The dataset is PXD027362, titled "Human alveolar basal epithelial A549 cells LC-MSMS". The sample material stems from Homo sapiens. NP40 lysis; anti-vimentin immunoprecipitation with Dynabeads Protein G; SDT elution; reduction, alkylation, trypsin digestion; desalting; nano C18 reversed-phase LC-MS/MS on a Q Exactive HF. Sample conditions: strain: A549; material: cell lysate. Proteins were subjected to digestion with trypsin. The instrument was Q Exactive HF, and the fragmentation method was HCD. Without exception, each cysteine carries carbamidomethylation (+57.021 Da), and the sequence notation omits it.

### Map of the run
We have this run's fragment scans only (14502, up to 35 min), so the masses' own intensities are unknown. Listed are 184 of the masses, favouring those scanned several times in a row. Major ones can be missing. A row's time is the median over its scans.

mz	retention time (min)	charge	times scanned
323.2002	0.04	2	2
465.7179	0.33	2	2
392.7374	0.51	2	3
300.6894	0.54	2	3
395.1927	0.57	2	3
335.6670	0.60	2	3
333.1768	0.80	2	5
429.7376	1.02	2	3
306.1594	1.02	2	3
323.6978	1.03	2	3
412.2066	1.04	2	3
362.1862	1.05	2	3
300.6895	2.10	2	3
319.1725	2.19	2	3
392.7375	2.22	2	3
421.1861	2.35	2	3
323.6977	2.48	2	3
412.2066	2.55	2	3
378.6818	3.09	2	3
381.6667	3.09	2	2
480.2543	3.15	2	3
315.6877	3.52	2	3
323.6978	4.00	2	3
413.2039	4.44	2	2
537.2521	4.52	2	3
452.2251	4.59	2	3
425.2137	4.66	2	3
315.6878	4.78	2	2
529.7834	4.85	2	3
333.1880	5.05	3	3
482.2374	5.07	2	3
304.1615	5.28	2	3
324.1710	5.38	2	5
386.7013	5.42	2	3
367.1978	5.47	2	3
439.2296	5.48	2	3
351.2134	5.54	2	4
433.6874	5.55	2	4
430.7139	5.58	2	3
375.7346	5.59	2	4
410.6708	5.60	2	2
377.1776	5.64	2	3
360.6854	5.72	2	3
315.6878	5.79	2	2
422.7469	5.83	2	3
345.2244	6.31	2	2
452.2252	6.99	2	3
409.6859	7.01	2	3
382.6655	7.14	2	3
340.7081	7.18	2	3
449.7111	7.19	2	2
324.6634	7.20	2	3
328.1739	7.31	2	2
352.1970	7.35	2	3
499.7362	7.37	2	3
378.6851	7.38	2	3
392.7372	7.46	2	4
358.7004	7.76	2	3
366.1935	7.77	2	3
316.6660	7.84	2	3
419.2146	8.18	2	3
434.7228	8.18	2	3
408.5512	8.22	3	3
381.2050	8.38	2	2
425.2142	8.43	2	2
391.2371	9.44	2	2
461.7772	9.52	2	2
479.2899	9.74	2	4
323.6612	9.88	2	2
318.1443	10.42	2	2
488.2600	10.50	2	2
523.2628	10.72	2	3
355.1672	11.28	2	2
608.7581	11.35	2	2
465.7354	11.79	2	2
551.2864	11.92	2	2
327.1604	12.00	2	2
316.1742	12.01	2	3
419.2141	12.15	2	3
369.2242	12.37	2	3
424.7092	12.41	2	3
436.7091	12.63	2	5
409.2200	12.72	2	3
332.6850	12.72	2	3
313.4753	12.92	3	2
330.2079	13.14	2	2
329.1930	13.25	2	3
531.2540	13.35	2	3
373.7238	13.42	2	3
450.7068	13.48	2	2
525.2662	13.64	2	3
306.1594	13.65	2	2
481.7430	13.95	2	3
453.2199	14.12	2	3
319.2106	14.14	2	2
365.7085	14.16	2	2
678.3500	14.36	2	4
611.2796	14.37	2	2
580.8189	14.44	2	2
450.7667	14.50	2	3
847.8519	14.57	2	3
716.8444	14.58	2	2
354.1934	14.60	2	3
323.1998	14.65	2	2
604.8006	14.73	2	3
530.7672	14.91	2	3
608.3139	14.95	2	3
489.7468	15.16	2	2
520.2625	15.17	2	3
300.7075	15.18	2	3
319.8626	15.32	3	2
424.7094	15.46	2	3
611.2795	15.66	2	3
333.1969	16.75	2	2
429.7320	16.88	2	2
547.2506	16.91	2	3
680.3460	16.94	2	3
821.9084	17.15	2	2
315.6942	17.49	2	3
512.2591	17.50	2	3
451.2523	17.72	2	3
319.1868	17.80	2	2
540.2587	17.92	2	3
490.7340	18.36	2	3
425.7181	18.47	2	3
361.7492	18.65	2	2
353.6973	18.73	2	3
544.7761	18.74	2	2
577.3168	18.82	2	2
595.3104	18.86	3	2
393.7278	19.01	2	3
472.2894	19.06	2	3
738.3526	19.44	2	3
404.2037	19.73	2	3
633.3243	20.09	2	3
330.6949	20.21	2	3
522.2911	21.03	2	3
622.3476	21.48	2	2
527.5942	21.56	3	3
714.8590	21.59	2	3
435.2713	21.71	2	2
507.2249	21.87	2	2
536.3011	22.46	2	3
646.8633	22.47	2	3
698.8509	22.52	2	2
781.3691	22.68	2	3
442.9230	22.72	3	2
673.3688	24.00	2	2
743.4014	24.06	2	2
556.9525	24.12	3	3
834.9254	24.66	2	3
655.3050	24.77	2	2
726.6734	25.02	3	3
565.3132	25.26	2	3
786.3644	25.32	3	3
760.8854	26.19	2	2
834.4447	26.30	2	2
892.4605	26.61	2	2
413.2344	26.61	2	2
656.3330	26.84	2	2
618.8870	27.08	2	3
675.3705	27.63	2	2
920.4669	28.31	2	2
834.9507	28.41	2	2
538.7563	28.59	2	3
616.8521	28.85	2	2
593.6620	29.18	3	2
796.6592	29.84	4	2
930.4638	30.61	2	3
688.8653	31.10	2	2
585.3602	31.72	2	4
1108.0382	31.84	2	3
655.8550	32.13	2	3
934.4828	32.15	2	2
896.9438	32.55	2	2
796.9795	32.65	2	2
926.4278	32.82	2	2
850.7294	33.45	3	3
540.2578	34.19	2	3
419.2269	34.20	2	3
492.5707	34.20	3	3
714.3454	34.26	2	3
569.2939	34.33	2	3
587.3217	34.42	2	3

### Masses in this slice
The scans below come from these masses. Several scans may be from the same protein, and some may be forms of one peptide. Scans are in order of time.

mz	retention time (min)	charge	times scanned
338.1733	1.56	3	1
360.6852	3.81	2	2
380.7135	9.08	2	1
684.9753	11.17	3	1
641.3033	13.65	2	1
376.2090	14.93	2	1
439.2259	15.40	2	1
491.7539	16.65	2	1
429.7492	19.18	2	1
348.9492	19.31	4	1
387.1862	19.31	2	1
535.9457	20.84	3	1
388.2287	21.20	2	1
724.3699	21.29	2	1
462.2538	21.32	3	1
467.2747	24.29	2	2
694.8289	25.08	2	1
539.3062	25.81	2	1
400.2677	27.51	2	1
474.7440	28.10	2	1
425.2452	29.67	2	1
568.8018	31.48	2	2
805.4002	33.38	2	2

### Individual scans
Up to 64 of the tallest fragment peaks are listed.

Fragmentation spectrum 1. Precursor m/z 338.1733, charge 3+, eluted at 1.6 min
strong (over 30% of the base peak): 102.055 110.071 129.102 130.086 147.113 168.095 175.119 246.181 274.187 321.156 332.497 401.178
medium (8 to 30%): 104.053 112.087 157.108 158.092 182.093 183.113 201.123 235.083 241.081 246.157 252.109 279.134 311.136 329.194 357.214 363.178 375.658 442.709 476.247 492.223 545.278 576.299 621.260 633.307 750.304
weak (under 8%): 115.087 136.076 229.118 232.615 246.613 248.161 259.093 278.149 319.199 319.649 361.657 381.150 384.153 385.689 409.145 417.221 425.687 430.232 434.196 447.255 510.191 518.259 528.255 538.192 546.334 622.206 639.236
Match: KNHEEEVK (0.99)
Source protein: Keratin, type I cytoskeletal 18 (KRT18, P05783) (or a close relative)
Peak labels:
129.10: y1-H2O
130.09: y1-NH3
147.11: y1
110.07: immonium H
102.06: immonium E
246.18: y2
332.50: p-NH3 3+
311.14: b5-NH3 2+
375.66: b6-NH3 2+
750.30: b6-NH3
357.21: y3-H2O
442.71: y7 2+
363.18: b3-NH3
182.09: b3-NH3 2+
621.26: b5-NH3
633.31: y5
492.22: b4-NH3
434.20: y7-NH3 2+
246.61: b4-NH3 2+
385.69: y6 2+
319.65: b5 2+
510.19: int. NHEE
381.15: int. NHE

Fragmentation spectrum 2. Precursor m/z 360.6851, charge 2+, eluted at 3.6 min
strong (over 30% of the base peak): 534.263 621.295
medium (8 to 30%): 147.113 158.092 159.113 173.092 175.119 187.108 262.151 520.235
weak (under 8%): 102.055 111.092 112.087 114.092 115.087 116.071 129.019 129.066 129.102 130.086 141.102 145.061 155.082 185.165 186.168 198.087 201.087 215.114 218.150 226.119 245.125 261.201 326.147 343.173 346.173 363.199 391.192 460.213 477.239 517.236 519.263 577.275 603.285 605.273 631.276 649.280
Match: VSGNTSR (0.99)
Source protein: Heterogeneous nuclear ribonucleoproteins C1/C2 (HNRNPC, P07910)
Peak labels:
621.30: y6
534.26: y5
175.12: y1
159.11: a2
158.09: y1-NH3
187.11: b2
262.15: y2
477.24: y4
603.29: y6-H2O
245.13: y2-NH3
363.20: y3
112.09: immonium R-NH3
517.24: y5-NH3
346.17: y3-NH3
460.21: y4-NH3
145.06: int. SG
226.12: b3-H2O

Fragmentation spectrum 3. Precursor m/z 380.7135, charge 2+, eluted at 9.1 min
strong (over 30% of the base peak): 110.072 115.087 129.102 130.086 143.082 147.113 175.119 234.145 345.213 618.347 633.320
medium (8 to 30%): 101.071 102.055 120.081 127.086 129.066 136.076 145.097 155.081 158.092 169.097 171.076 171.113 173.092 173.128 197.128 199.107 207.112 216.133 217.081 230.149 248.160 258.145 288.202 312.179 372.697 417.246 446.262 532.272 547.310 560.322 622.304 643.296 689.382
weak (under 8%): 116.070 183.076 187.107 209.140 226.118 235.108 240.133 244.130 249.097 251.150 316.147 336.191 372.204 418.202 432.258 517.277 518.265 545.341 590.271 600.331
Match: AAATTPTK (0.99)
Source protein: Synaptopodin (SYNPO, Q8N3V7)
Peak labels:
129.10: y1-H2O
115.09: a2
345.21: y3
147.11: y1
143.08: b2
618.35: y6
130.09: y1-NH3
547.31: y5
145.10: int. AT-CO
199.11: int. TP
446.26: y4
689.38: y7
155.08: int. AT-H2O
248.16: y2
173.09: int. AT
171.11: int. TP-CO
230.15: y2-H2O
226.12: int. AAT-H2O
600.33: y6-H2O
336.19: y7-H2O 2+
372.20: p-NH3 2+
244.13: int. AAT

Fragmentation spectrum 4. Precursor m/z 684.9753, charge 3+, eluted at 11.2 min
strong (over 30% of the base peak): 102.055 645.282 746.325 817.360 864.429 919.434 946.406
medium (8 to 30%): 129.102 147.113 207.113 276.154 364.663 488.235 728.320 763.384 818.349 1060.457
Match: RMQNDTAENETTEKEEK (0.99)
Source protein: Caldesmon (CALD1, Q05682)
Peak labels:
864.43: y7
817.36: b7
946.41: b8
746.33: b6
102.06: immonium E
645.28: b5
147.11: y1
763.38: y6
364.66: b6-H2O 2+
276.15: y2
129.10: y1-H2O
1060.46: b9
488.24: y8-H2O 2+
728.32: b6-H2O

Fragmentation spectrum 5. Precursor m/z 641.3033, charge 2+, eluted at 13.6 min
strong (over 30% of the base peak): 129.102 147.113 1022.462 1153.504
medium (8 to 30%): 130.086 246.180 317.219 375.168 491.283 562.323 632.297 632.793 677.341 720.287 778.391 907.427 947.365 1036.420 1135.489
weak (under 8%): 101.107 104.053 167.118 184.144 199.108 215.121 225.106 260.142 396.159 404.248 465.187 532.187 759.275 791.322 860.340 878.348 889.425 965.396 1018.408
Match: KMDETDASSAVK (0.99)
Source protein: TAR DNA-binding protein 43 (TARDBP, Q13148)
Peak labels:
129.10: y1-H2O
1022.46: y10
147.11: y1
1153.50: y11
130.09: y1-NH3
1036.42: b10
632.79: p-NH3 2+
562.32: y6
246.18: y2
907.43: y9
778.39: y8
1135.49: b11
632.30: p-H2O 2+
947.37: b9-H2O
491.28: y5
720.29: b6
677.34: y7
317.22: y3
375.17: b3
1018.41: b10-H2O
791.32: b7
404.25: y4
104.05: immonium M
260.14: b2
101.11: a1
860.34: b8-H2O
965.40: b9
396.16: b7 2+
889.43: y9-H2O
878.35: b8

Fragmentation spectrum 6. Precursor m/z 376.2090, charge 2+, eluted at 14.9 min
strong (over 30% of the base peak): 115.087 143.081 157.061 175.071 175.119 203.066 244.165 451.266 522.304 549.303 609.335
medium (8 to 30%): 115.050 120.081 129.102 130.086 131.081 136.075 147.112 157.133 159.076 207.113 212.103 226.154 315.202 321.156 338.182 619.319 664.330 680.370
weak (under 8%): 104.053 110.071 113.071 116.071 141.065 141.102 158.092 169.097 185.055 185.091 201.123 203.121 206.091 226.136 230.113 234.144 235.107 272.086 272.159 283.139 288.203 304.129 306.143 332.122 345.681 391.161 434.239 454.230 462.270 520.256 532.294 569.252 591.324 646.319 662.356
Match: AASAIYR (0.99)
Source protein: a variant or close relative of RNA-binding protein Raly (RALY, Q9UKM9)
Peak labels:
609.34: y5
115.09: a2
143.08: b2
451.27: y3
175.12: y1
522.30: y4
131.08: int. AS-CO
338.18: y2
136.08: immonium Y
321.16: y2-NH3
680.37: y6
159.08: int. AS
212.10: b3-H2O
158.09: y1-NH3
230.11: b3
434.24: y3-NH3
141.07: int. AS-H2O
591.32: y5-H2O
272.16: int. SAI
662.36: y6-H2O
283.14: b4-H2O

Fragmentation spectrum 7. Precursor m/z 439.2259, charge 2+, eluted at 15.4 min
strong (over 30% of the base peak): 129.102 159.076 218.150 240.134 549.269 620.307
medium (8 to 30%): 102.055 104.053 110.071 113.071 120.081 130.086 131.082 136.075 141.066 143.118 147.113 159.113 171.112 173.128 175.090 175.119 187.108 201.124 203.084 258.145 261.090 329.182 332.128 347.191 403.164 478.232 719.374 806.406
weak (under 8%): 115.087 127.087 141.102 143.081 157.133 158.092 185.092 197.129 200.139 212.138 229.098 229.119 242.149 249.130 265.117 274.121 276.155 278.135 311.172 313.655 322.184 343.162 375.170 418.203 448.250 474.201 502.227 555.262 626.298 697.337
Match: ASVAAMEAK (0.99)
Source protein: TP53-binding protein 1 (TP53BP1, Q12888)
Peak labels:
620.31: y6
549.27: y5
218.15: y2
240.13: b3-H2O
129.10: y1-H2O
159.08: b2
131.08: a2
159.11: int. SV-CO
719.37: y7
147.11: y1
329.18: b4
478.23: y4
258.15: b3
104.05: immonium M
403.16: int. AAME
171.11: int. VA
130.09: y1-NH3
143.12: int. VA-CO
332.13: int. AME
347.19: y3
261.09: int. ME
102.06: immonium E
187.11: int. SV
203.08: int. AM
201.12: y2-NH3
175.09: int. AM-CO
806.41: y8
141.07: b2-H2O
274.12: int. AAM
200.14: y2-H2O
242.15: int. VAA
143.08: int. AA
115.09: int. AA-CO
311.17: b4-H2O

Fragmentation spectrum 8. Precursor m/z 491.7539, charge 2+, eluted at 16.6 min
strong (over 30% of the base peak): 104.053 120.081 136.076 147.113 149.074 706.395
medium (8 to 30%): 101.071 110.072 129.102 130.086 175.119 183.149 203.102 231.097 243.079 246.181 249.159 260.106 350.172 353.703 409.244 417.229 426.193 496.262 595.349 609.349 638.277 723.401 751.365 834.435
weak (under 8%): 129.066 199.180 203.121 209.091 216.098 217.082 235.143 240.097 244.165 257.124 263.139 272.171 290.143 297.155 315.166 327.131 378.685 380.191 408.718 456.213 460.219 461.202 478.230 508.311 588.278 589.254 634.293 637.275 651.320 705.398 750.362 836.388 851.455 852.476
Match: MQQSVYVK (0.99)
Source protein: Kinectin (KTN1, Q86UP2)
Peak labels:
104.05: immonium M
136.08: immonium Y
147.11: y1
723.40: y6
409.24: y3
834.44: y7-NH3
130.09: y1-NH3
260.11: b2
129.10: y1-H2O
246.18: y2
243.08: b2-NH3
417.23: y7-H2O 2+
595.35: y5
101.07: immonium Q
350.17: int. SVY
315.17: int. QSV
851.46: y7
508.31: y4
263.14: int. VY
478.23: int. QSVY
705.40: y6-H2O
235.14: int. VY-CO
216.10: int. QS
297.16: int. QSV-H2O
257.12: int. QQ
836.39: b7

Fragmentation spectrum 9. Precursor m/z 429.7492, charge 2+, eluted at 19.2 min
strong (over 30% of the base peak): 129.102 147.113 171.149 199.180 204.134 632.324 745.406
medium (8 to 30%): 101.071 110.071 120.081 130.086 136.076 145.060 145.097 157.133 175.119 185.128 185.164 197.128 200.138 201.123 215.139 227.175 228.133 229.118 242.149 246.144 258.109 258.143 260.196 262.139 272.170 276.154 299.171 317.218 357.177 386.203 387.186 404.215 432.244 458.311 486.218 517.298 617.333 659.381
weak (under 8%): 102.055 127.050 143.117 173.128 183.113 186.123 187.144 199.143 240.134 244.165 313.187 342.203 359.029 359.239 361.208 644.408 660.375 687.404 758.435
Match: IIDIQEK (0.90)
Peak labels:
199.18: a2
632.32: y5
147.11: y1
745.41: y6
129.10: y1-H2O
387.19: y3-NH3
201.12: int. ID-CO
517.30: y4
101.07: immonium Q
229.12: int. ID
130.09: y1-NH3
386.20: y3-H2O
276.15: y2
258.14: y2-H2O
357.18: int. DIQ
258.11: int. QE
404.22: y3
227.18: b2
242.15: int. IQ
486.22: int. DIQE
102.06: immonium E
342.20: b3
Probable second peptide in the scan: VVNLAVDK/2 at m/z 429.26, with b2 199.14, y2 262.14, b3 313.19, y3 361.21, y4 432.24, y7 758.44

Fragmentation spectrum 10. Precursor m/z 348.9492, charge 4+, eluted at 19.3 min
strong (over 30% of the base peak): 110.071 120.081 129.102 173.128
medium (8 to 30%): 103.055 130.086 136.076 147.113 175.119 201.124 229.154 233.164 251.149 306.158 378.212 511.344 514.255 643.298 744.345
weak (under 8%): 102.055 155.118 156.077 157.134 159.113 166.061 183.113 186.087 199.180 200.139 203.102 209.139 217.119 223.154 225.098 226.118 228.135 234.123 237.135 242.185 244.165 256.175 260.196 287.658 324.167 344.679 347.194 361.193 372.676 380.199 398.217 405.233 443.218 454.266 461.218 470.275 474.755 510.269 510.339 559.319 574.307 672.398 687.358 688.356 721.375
Match: FIHVSHLNANIK (0.99)
Source protein: NADH dehydrogenase [ubiquinone] 1 alpha subcomplex subunit 9, mitochondrial (NDUFA9, Q16795)
Peak labels:
120.08: immonium F
129.10: y1-H2O
110.07: immonium H
147.11: y1
130.09: y1-NH3
233.16: a2
378.21: y10 3+
559.32: y5
260.20: y2
398.22: b3
405.23: y7 2+
361.19: b6 2+
474.76: b8 2+
324.17: int. HVS
672.40: y6
721.38: b6
242.19: y2-H2O
510.27: b9 2+

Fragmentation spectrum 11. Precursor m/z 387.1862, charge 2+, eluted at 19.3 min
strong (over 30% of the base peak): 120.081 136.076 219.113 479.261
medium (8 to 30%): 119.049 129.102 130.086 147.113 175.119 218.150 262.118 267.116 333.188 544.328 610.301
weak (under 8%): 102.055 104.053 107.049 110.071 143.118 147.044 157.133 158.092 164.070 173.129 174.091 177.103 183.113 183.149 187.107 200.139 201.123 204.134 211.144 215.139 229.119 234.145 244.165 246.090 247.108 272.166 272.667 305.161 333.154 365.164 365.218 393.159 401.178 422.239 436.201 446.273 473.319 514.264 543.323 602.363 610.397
Match: YMGGFAK (0.99)
Source protein: NADH dehydrogenase [ubiquinone] 1 beta subcomplex subunit 3 (NDUFB3, O43676)
Peak labels:
136.08: immonium Y
219.11: int. FA
479.26: y5
120.08: immonium F
267.12: a2
610.30: y6
129.10: y1-H2O
218.15: y2
262.12: int. GGF
147.11: y1
130.09: y1-NH3
333.15: int. GGFA
246.09: int. MGG
200.14: y2-H2O
201.12: y2-NH3
104.05: immonium M
365.22: y3
422.24: y4
393.16: int. MGGF

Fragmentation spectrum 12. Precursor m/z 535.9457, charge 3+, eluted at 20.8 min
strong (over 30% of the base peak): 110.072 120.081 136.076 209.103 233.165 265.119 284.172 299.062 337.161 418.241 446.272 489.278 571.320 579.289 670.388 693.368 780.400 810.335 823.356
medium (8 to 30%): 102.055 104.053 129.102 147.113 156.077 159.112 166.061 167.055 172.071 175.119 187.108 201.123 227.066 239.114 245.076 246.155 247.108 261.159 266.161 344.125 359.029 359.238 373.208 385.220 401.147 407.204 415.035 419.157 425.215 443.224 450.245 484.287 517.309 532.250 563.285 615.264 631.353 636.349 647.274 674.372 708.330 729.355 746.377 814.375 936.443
Match: AHQLEEDIVSVTHK (0.99)
Source protein: Tax1-binding protein 1 (TAX1BP1, Q86VP1)
Peak labels:
571.32: y5
823.36: b7
110.07: immonium H
670.39: y6
209.10: b2
337.16: b3
284.17: y2
579.29: b5
385.22: y3
129.10: y1-H2O
936.44: b8
450.25: b4
147.11: y1
102.06: immonium E
266.16: y2-H2O
484.29: y4
708.33: b6
425.22: int. SVTH

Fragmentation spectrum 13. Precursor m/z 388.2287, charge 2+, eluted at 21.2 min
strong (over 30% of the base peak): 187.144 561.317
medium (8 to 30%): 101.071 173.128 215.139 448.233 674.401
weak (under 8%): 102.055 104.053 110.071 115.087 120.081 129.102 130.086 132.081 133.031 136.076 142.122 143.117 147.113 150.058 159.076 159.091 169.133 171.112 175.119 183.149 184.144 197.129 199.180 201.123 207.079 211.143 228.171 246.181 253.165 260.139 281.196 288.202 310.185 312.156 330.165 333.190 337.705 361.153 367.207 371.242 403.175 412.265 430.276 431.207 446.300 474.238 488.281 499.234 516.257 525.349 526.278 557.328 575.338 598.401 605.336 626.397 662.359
Match: LTDLSVK (0.60)
Peak labels:
561.32: y5
187.14: a2
173.13: int. LS-CO
215.14: b2
147.11: y1
129.10: y1-H2O
246.18: y2
201.12: int. LS
312.16: b3-H2O
330.17: b3
130.09: y1-NH3
228.17: y2-H2O
446.30: y4
197.13: b2-H2O

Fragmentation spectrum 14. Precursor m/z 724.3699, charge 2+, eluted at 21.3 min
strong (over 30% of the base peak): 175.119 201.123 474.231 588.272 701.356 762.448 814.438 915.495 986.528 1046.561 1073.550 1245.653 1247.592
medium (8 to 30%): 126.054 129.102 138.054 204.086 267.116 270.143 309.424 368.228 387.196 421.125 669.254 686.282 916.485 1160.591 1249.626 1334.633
Match: LSSSSATLLNSPDR (0.99)
Source protein: Ensconsin (MAP7, Q14244)
Peak labels:
915.50: y8
701.36: y6
986.53: y9
1073.55: y10
588.27: y5
814.44: y7
175.12: y1
474.23: y4
201.12: b2
270.14: b3-H2O
1334.63: y13
1160.59: y11
387.20: y3

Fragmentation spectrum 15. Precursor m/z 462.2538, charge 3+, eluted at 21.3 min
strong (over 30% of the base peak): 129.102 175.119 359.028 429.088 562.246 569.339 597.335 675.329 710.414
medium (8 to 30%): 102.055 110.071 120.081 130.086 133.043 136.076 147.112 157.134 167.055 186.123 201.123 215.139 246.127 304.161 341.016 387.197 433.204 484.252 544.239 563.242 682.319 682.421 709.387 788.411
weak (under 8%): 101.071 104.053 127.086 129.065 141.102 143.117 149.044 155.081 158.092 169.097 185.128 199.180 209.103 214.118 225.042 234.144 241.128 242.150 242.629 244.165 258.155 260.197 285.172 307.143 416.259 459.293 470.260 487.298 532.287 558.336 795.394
Match: TREPLILEEER (0.99)
Source protein: WD repeat-containing protein 3 (WDR3, Q9UNX4)
Peak labels:
597.34: b5
675.33: y5
562.25: y4
175.12: y1
569.34: a5
710.41: b6
304.16: y2
433.20: y3
682.42: a6
484.25: b4
387.20: b3
102.06: immonium E
788.41: y6
544.24: y4-H2O
158.09: y1-NH3
242.63: b4 2+
241.13: b2-NH3
532.29: b9-H2O 2+
258.16: b2

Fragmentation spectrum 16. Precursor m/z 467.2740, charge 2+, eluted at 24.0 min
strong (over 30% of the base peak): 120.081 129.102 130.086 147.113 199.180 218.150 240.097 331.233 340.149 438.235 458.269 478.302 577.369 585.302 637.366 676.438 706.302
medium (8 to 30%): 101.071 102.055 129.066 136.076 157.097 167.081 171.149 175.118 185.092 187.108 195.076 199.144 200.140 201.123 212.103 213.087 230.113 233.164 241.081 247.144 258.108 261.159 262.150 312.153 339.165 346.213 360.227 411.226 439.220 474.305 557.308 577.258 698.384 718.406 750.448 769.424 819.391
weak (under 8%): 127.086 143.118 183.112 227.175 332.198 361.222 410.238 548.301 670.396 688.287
Match: QEVVFLAK (0.99)
Source protein: Tax1-binding protein 1 (TAX1BP1, Q86VP1)
Peak labels:
218.15: y2
147.11: y1
478.30: y4
129.10: y1-H2O
585.30: b5-H2O
577.37: y5
130.09: y1-NH3
458.27: p-H2O 2+
120.08: immonium F
438.24: b4-H2O
331.23: y3
240.10: b2-H2O
676.44: y6
340.15: b3-NH3
241.08: b2-NH3
698.38: b6-H2O
339.17: b3-H2O
247.14: int. VF
261.16: int. FL
101.07: a1
230.11: a2
346.21: int. VVF
171.15: int. VV-CO
439.22: b4-NH3
102.06: immonium E
199.14: int. VV
360.23: int. VFL
201.12: y2-NH3
233.16: int. FL-CO
200.14: y2-H2O
258.11: b2
769.42: b7-H2O
332.20: int. FLA

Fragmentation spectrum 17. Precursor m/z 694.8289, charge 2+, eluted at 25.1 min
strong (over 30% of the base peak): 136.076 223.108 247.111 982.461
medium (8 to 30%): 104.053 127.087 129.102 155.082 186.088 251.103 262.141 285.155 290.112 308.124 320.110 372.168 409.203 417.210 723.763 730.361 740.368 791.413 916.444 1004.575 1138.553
Match: YSGVNQSMLFDK (0.99)
Source protein: ATPase family AAA domain-containing protein 2 (ATAD2, Q6PL18)
Peak labels:
136.08: immonium Y
982.46: y8
223.11: a2
1138.55: y10
290.11: b3-H2O
308.12: b3
409.20: y3
251.10: b2
740.37: y6
262.14: y2
129.10: y1-H2O
104.05: immonium M

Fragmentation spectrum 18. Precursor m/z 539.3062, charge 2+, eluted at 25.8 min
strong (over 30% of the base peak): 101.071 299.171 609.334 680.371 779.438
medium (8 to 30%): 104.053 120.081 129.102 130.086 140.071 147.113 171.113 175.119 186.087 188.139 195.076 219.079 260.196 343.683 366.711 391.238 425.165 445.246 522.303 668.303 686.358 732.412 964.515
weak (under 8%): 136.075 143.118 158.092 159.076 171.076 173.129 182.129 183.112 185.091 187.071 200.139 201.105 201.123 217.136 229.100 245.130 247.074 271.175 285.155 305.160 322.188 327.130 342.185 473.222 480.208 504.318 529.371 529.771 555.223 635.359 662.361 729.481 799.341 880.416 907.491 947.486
Match: LGQVASSLFR (0.99)
Source protein: RNA-binding protein 34 (RBM34, P42696)
Peak labels:
680.37: y6
779.44: y7
101.07: immonium Q
609.33: y5
299.17: b3
964.52: y9
120.08: immonium F
445.25: y8-H2O 2+
171.11: b2
175.12: y1
186.09: int. GQ
522.30: y4
947.49: y9-NH3
305.16: y2-NH3
183.11: int. SL-H2O
285.16: int. GQV
173.13: int. SL-CO
322.19: y2
201.12: int. SL
143.12: a2
271.18: a3
907.49: y8
158.09: y1-NH3
662.36: y6-H2O
159.08: int. AS
Probable second peptide in the scan: QTDPMIMLK/2 at m/z 538.78, with y1 147.11, y2 260.20, y3 391.24, y4 504.32, y5 635.36, y6 732.41

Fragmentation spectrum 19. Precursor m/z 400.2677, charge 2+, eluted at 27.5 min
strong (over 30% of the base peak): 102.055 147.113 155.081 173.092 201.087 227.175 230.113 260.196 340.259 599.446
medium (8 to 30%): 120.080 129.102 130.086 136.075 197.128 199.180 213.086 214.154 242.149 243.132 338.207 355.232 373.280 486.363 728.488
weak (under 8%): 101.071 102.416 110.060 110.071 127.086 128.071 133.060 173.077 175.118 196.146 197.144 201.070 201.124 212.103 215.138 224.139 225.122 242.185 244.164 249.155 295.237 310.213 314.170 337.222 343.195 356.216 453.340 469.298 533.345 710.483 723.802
Match: AELILLK (0.20); AELLLLK (0.20); AELLILK (0.20); AEILLLK (0.20)
The sequence fits with Ile and with Leu.
Source protein: GRIP and coiled-coil domain-containing protein 2 (GCC2, Q8IWJ2) (or a close relative), if the peptide is right
Peak labels for the leading candidate:
173.09: a2
227.18: int. LI
201.09: b2
599.45: y5
102.06: immonium E
260.20: y2
340.26: int. LIL
147.11: y1
199.18: int. LI-CO
373.28: y3
486.36: y4
129.10: y1-H2O
130.09: y1-NH3
728.49: y6
338.21: int. ELI-H2O
243.13: int. EL
215.14: int. EL-CO
314.17: b3
356.22: int. ELI
225.12: int. EL-H2O
242.19: y2-H2O
469.30: int. ELIL
453.34: int. LILL
710.48: y6-H2O

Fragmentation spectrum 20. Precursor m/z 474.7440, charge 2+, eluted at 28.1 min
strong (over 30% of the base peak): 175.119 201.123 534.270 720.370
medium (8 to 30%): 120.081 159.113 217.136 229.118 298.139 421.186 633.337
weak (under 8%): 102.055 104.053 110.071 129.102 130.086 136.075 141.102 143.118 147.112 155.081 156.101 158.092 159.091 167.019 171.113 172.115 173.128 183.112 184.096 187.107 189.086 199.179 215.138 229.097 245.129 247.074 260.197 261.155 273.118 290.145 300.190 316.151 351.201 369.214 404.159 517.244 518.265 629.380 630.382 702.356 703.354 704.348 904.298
Match: DLSVLMDR (0.99)
Source protein: Nucleolar pre-ribosomal-associated protein 1 (URB1, O60287)
Peak labels:
201.12: a2
720.37: y6
534.27: y4
175.12: y1
229.12: b2
298.14: b3-H2O
633.34: y5
421.19: y3
159.11: int. SV-CO
217.14: int. LM-CO
187.11: int. SV
316.15: b3
273.12: y2-NH3
517.24: y4-NH3
404.16: y3-NH3
104.05: immonium M
300.19: int. LSV
290.15: y2
158.09: y1-NH3
245.13: int. LM
702.36: y6-H2O
247.07: int. MD

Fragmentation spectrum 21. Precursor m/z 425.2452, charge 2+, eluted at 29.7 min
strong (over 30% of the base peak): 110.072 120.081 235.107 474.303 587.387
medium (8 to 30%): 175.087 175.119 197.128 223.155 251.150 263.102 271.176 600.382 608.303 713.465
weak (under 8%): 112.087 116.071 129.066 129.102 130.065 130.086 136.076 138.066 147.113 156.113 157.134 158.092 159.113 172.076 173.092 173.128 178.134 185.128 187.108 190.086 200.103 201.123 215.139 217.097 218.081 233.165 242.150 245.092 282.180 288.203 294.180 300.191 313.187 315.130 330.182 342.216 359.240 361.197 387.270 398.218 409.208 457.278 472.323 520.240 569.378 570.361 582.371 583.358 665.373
Match: DFISVLR (0.99)
Source protein: RRP15-like protein (RRP15, Q9Y3B9)
Peak labels:
235.11: a2
474.30: y4
587.39: y5
120.08: immonium F
175.12: y1
263.10: b2
271.18: y2-NH3
387.27: y3
288.20: y2
187.11: int. SV
158.09: y1-NH3
282.18: int. ISV-H2O
569.38: y5-H2O
173.13: int. IS-CO
159.11: int. SV-CO
201.12: int. IS
300.19: int. ISV
457.28: y4-NH3
570.36: y5-NH3
245.09: b2-H2O
112.09: immonium R-NH3

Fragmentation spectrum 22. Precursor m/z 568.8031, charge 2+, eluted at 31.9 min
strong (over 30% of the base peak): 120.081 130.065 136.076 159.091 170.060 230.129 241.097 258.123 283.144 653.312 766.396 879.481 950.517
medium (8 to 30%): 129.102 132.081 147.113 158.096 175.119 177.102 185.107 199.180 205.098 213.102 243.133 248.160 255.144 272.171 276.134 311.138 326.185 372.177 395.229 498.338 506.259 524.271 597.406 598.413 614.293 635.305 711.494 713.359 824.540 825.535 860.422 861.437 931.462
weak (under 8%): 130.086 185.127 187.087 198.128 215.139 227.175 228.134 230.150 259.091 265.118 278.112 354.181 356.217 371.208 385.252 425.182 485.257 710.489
Match: WAIIEEFTK (0.99)
Source protein: NADH-ubiquinone oxidoreductase chain 2 (MT-ND2, P03891)
Peak labels:
120.08: immonium F
159.09: immonium W
258.12: b2
879.48: y7
766.40: y6
230.13: a2
950.52: y8
653.31: y5
395.23: y3
524.27: y4
248.16: y2
147.11: y1
129.10: y1-H2O
372.18: int. IEE
243.13: int. IE
199.18: int. II-CO
506.26: y4-H2O
635.31: y5-H2O
230.15: y2-H2O
130.09: y1-NH3
259.09: int. EE
227.18: int. II
185.13: int. AI
215.14: int. IE-CO
356.22: int. IIE
371.21: b3
485.26: int. IIEE

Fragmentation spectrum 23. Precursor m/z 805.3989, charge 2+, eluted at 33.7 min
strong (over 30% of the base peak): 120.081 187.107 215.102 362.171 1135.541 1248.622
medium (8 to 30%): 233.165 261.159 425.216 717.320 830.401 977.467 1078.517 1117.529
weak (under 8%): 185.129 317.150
Match: unassigned

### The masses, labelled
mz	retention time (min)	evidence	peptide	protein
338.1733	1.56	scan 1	KNHEEEVK	KRT18 (or a close relative)
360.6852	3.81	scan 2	VSGNTSR	HNRNPC
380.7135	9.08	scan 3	AAATTPTK	SYNPO
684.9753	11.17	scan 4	RMQNDTAENETTEKEEK	CALD1
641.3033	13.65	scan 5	KMDETDASSAVK	TARDBP
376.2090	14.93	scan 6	AASAIYR	a variant or close relative of RALY
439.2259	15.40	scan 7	ASVAAMEAK	TP53BP1
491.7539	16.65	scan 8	MQQSVYVK	KTN1
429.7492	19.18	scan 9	IIDIQEK	-
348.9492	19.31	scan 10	FIHVSHLNANIK	NDUFA9
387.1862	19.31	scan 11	YMGGFAK	NDUFB3
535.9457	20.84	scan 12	AHQLEEDIVSVTHK	TAX1BP1
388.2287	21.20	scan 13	LTDLSVK (uncertain)	-
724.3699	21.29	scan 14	LSSSSATLLNSPDR	MAP7
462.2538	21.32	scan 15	TREPLILEEER	WDR3
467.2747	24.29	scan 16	QEVVFLAK	TAX1BP1
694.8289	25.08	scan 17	YSGVNQSMLFDK	ATAD2
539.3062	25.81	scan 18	LGQVASSLFR	RBM34
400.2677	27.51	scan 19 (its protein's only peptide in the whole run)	AELILLK (only a guess)	GCC2 (or a close relative), if the peptide is right (rests on one peptide)
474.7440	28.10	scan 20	DLSVLMDR	URB1
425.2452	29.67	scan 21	DFISVLR	RRP15
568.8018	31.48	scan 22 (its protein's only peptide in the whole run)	WAIIEEFTK	MT-ND2 (rests on one peptide)
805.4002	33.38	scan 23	no label	-

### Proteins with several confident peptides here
- Scans 12 and 16: 2 peptides of Tax1-binding protein 1 (TAX1BP1, Q86VP1). These scans cover residues 231-244 and 368-375 of its 789 residues.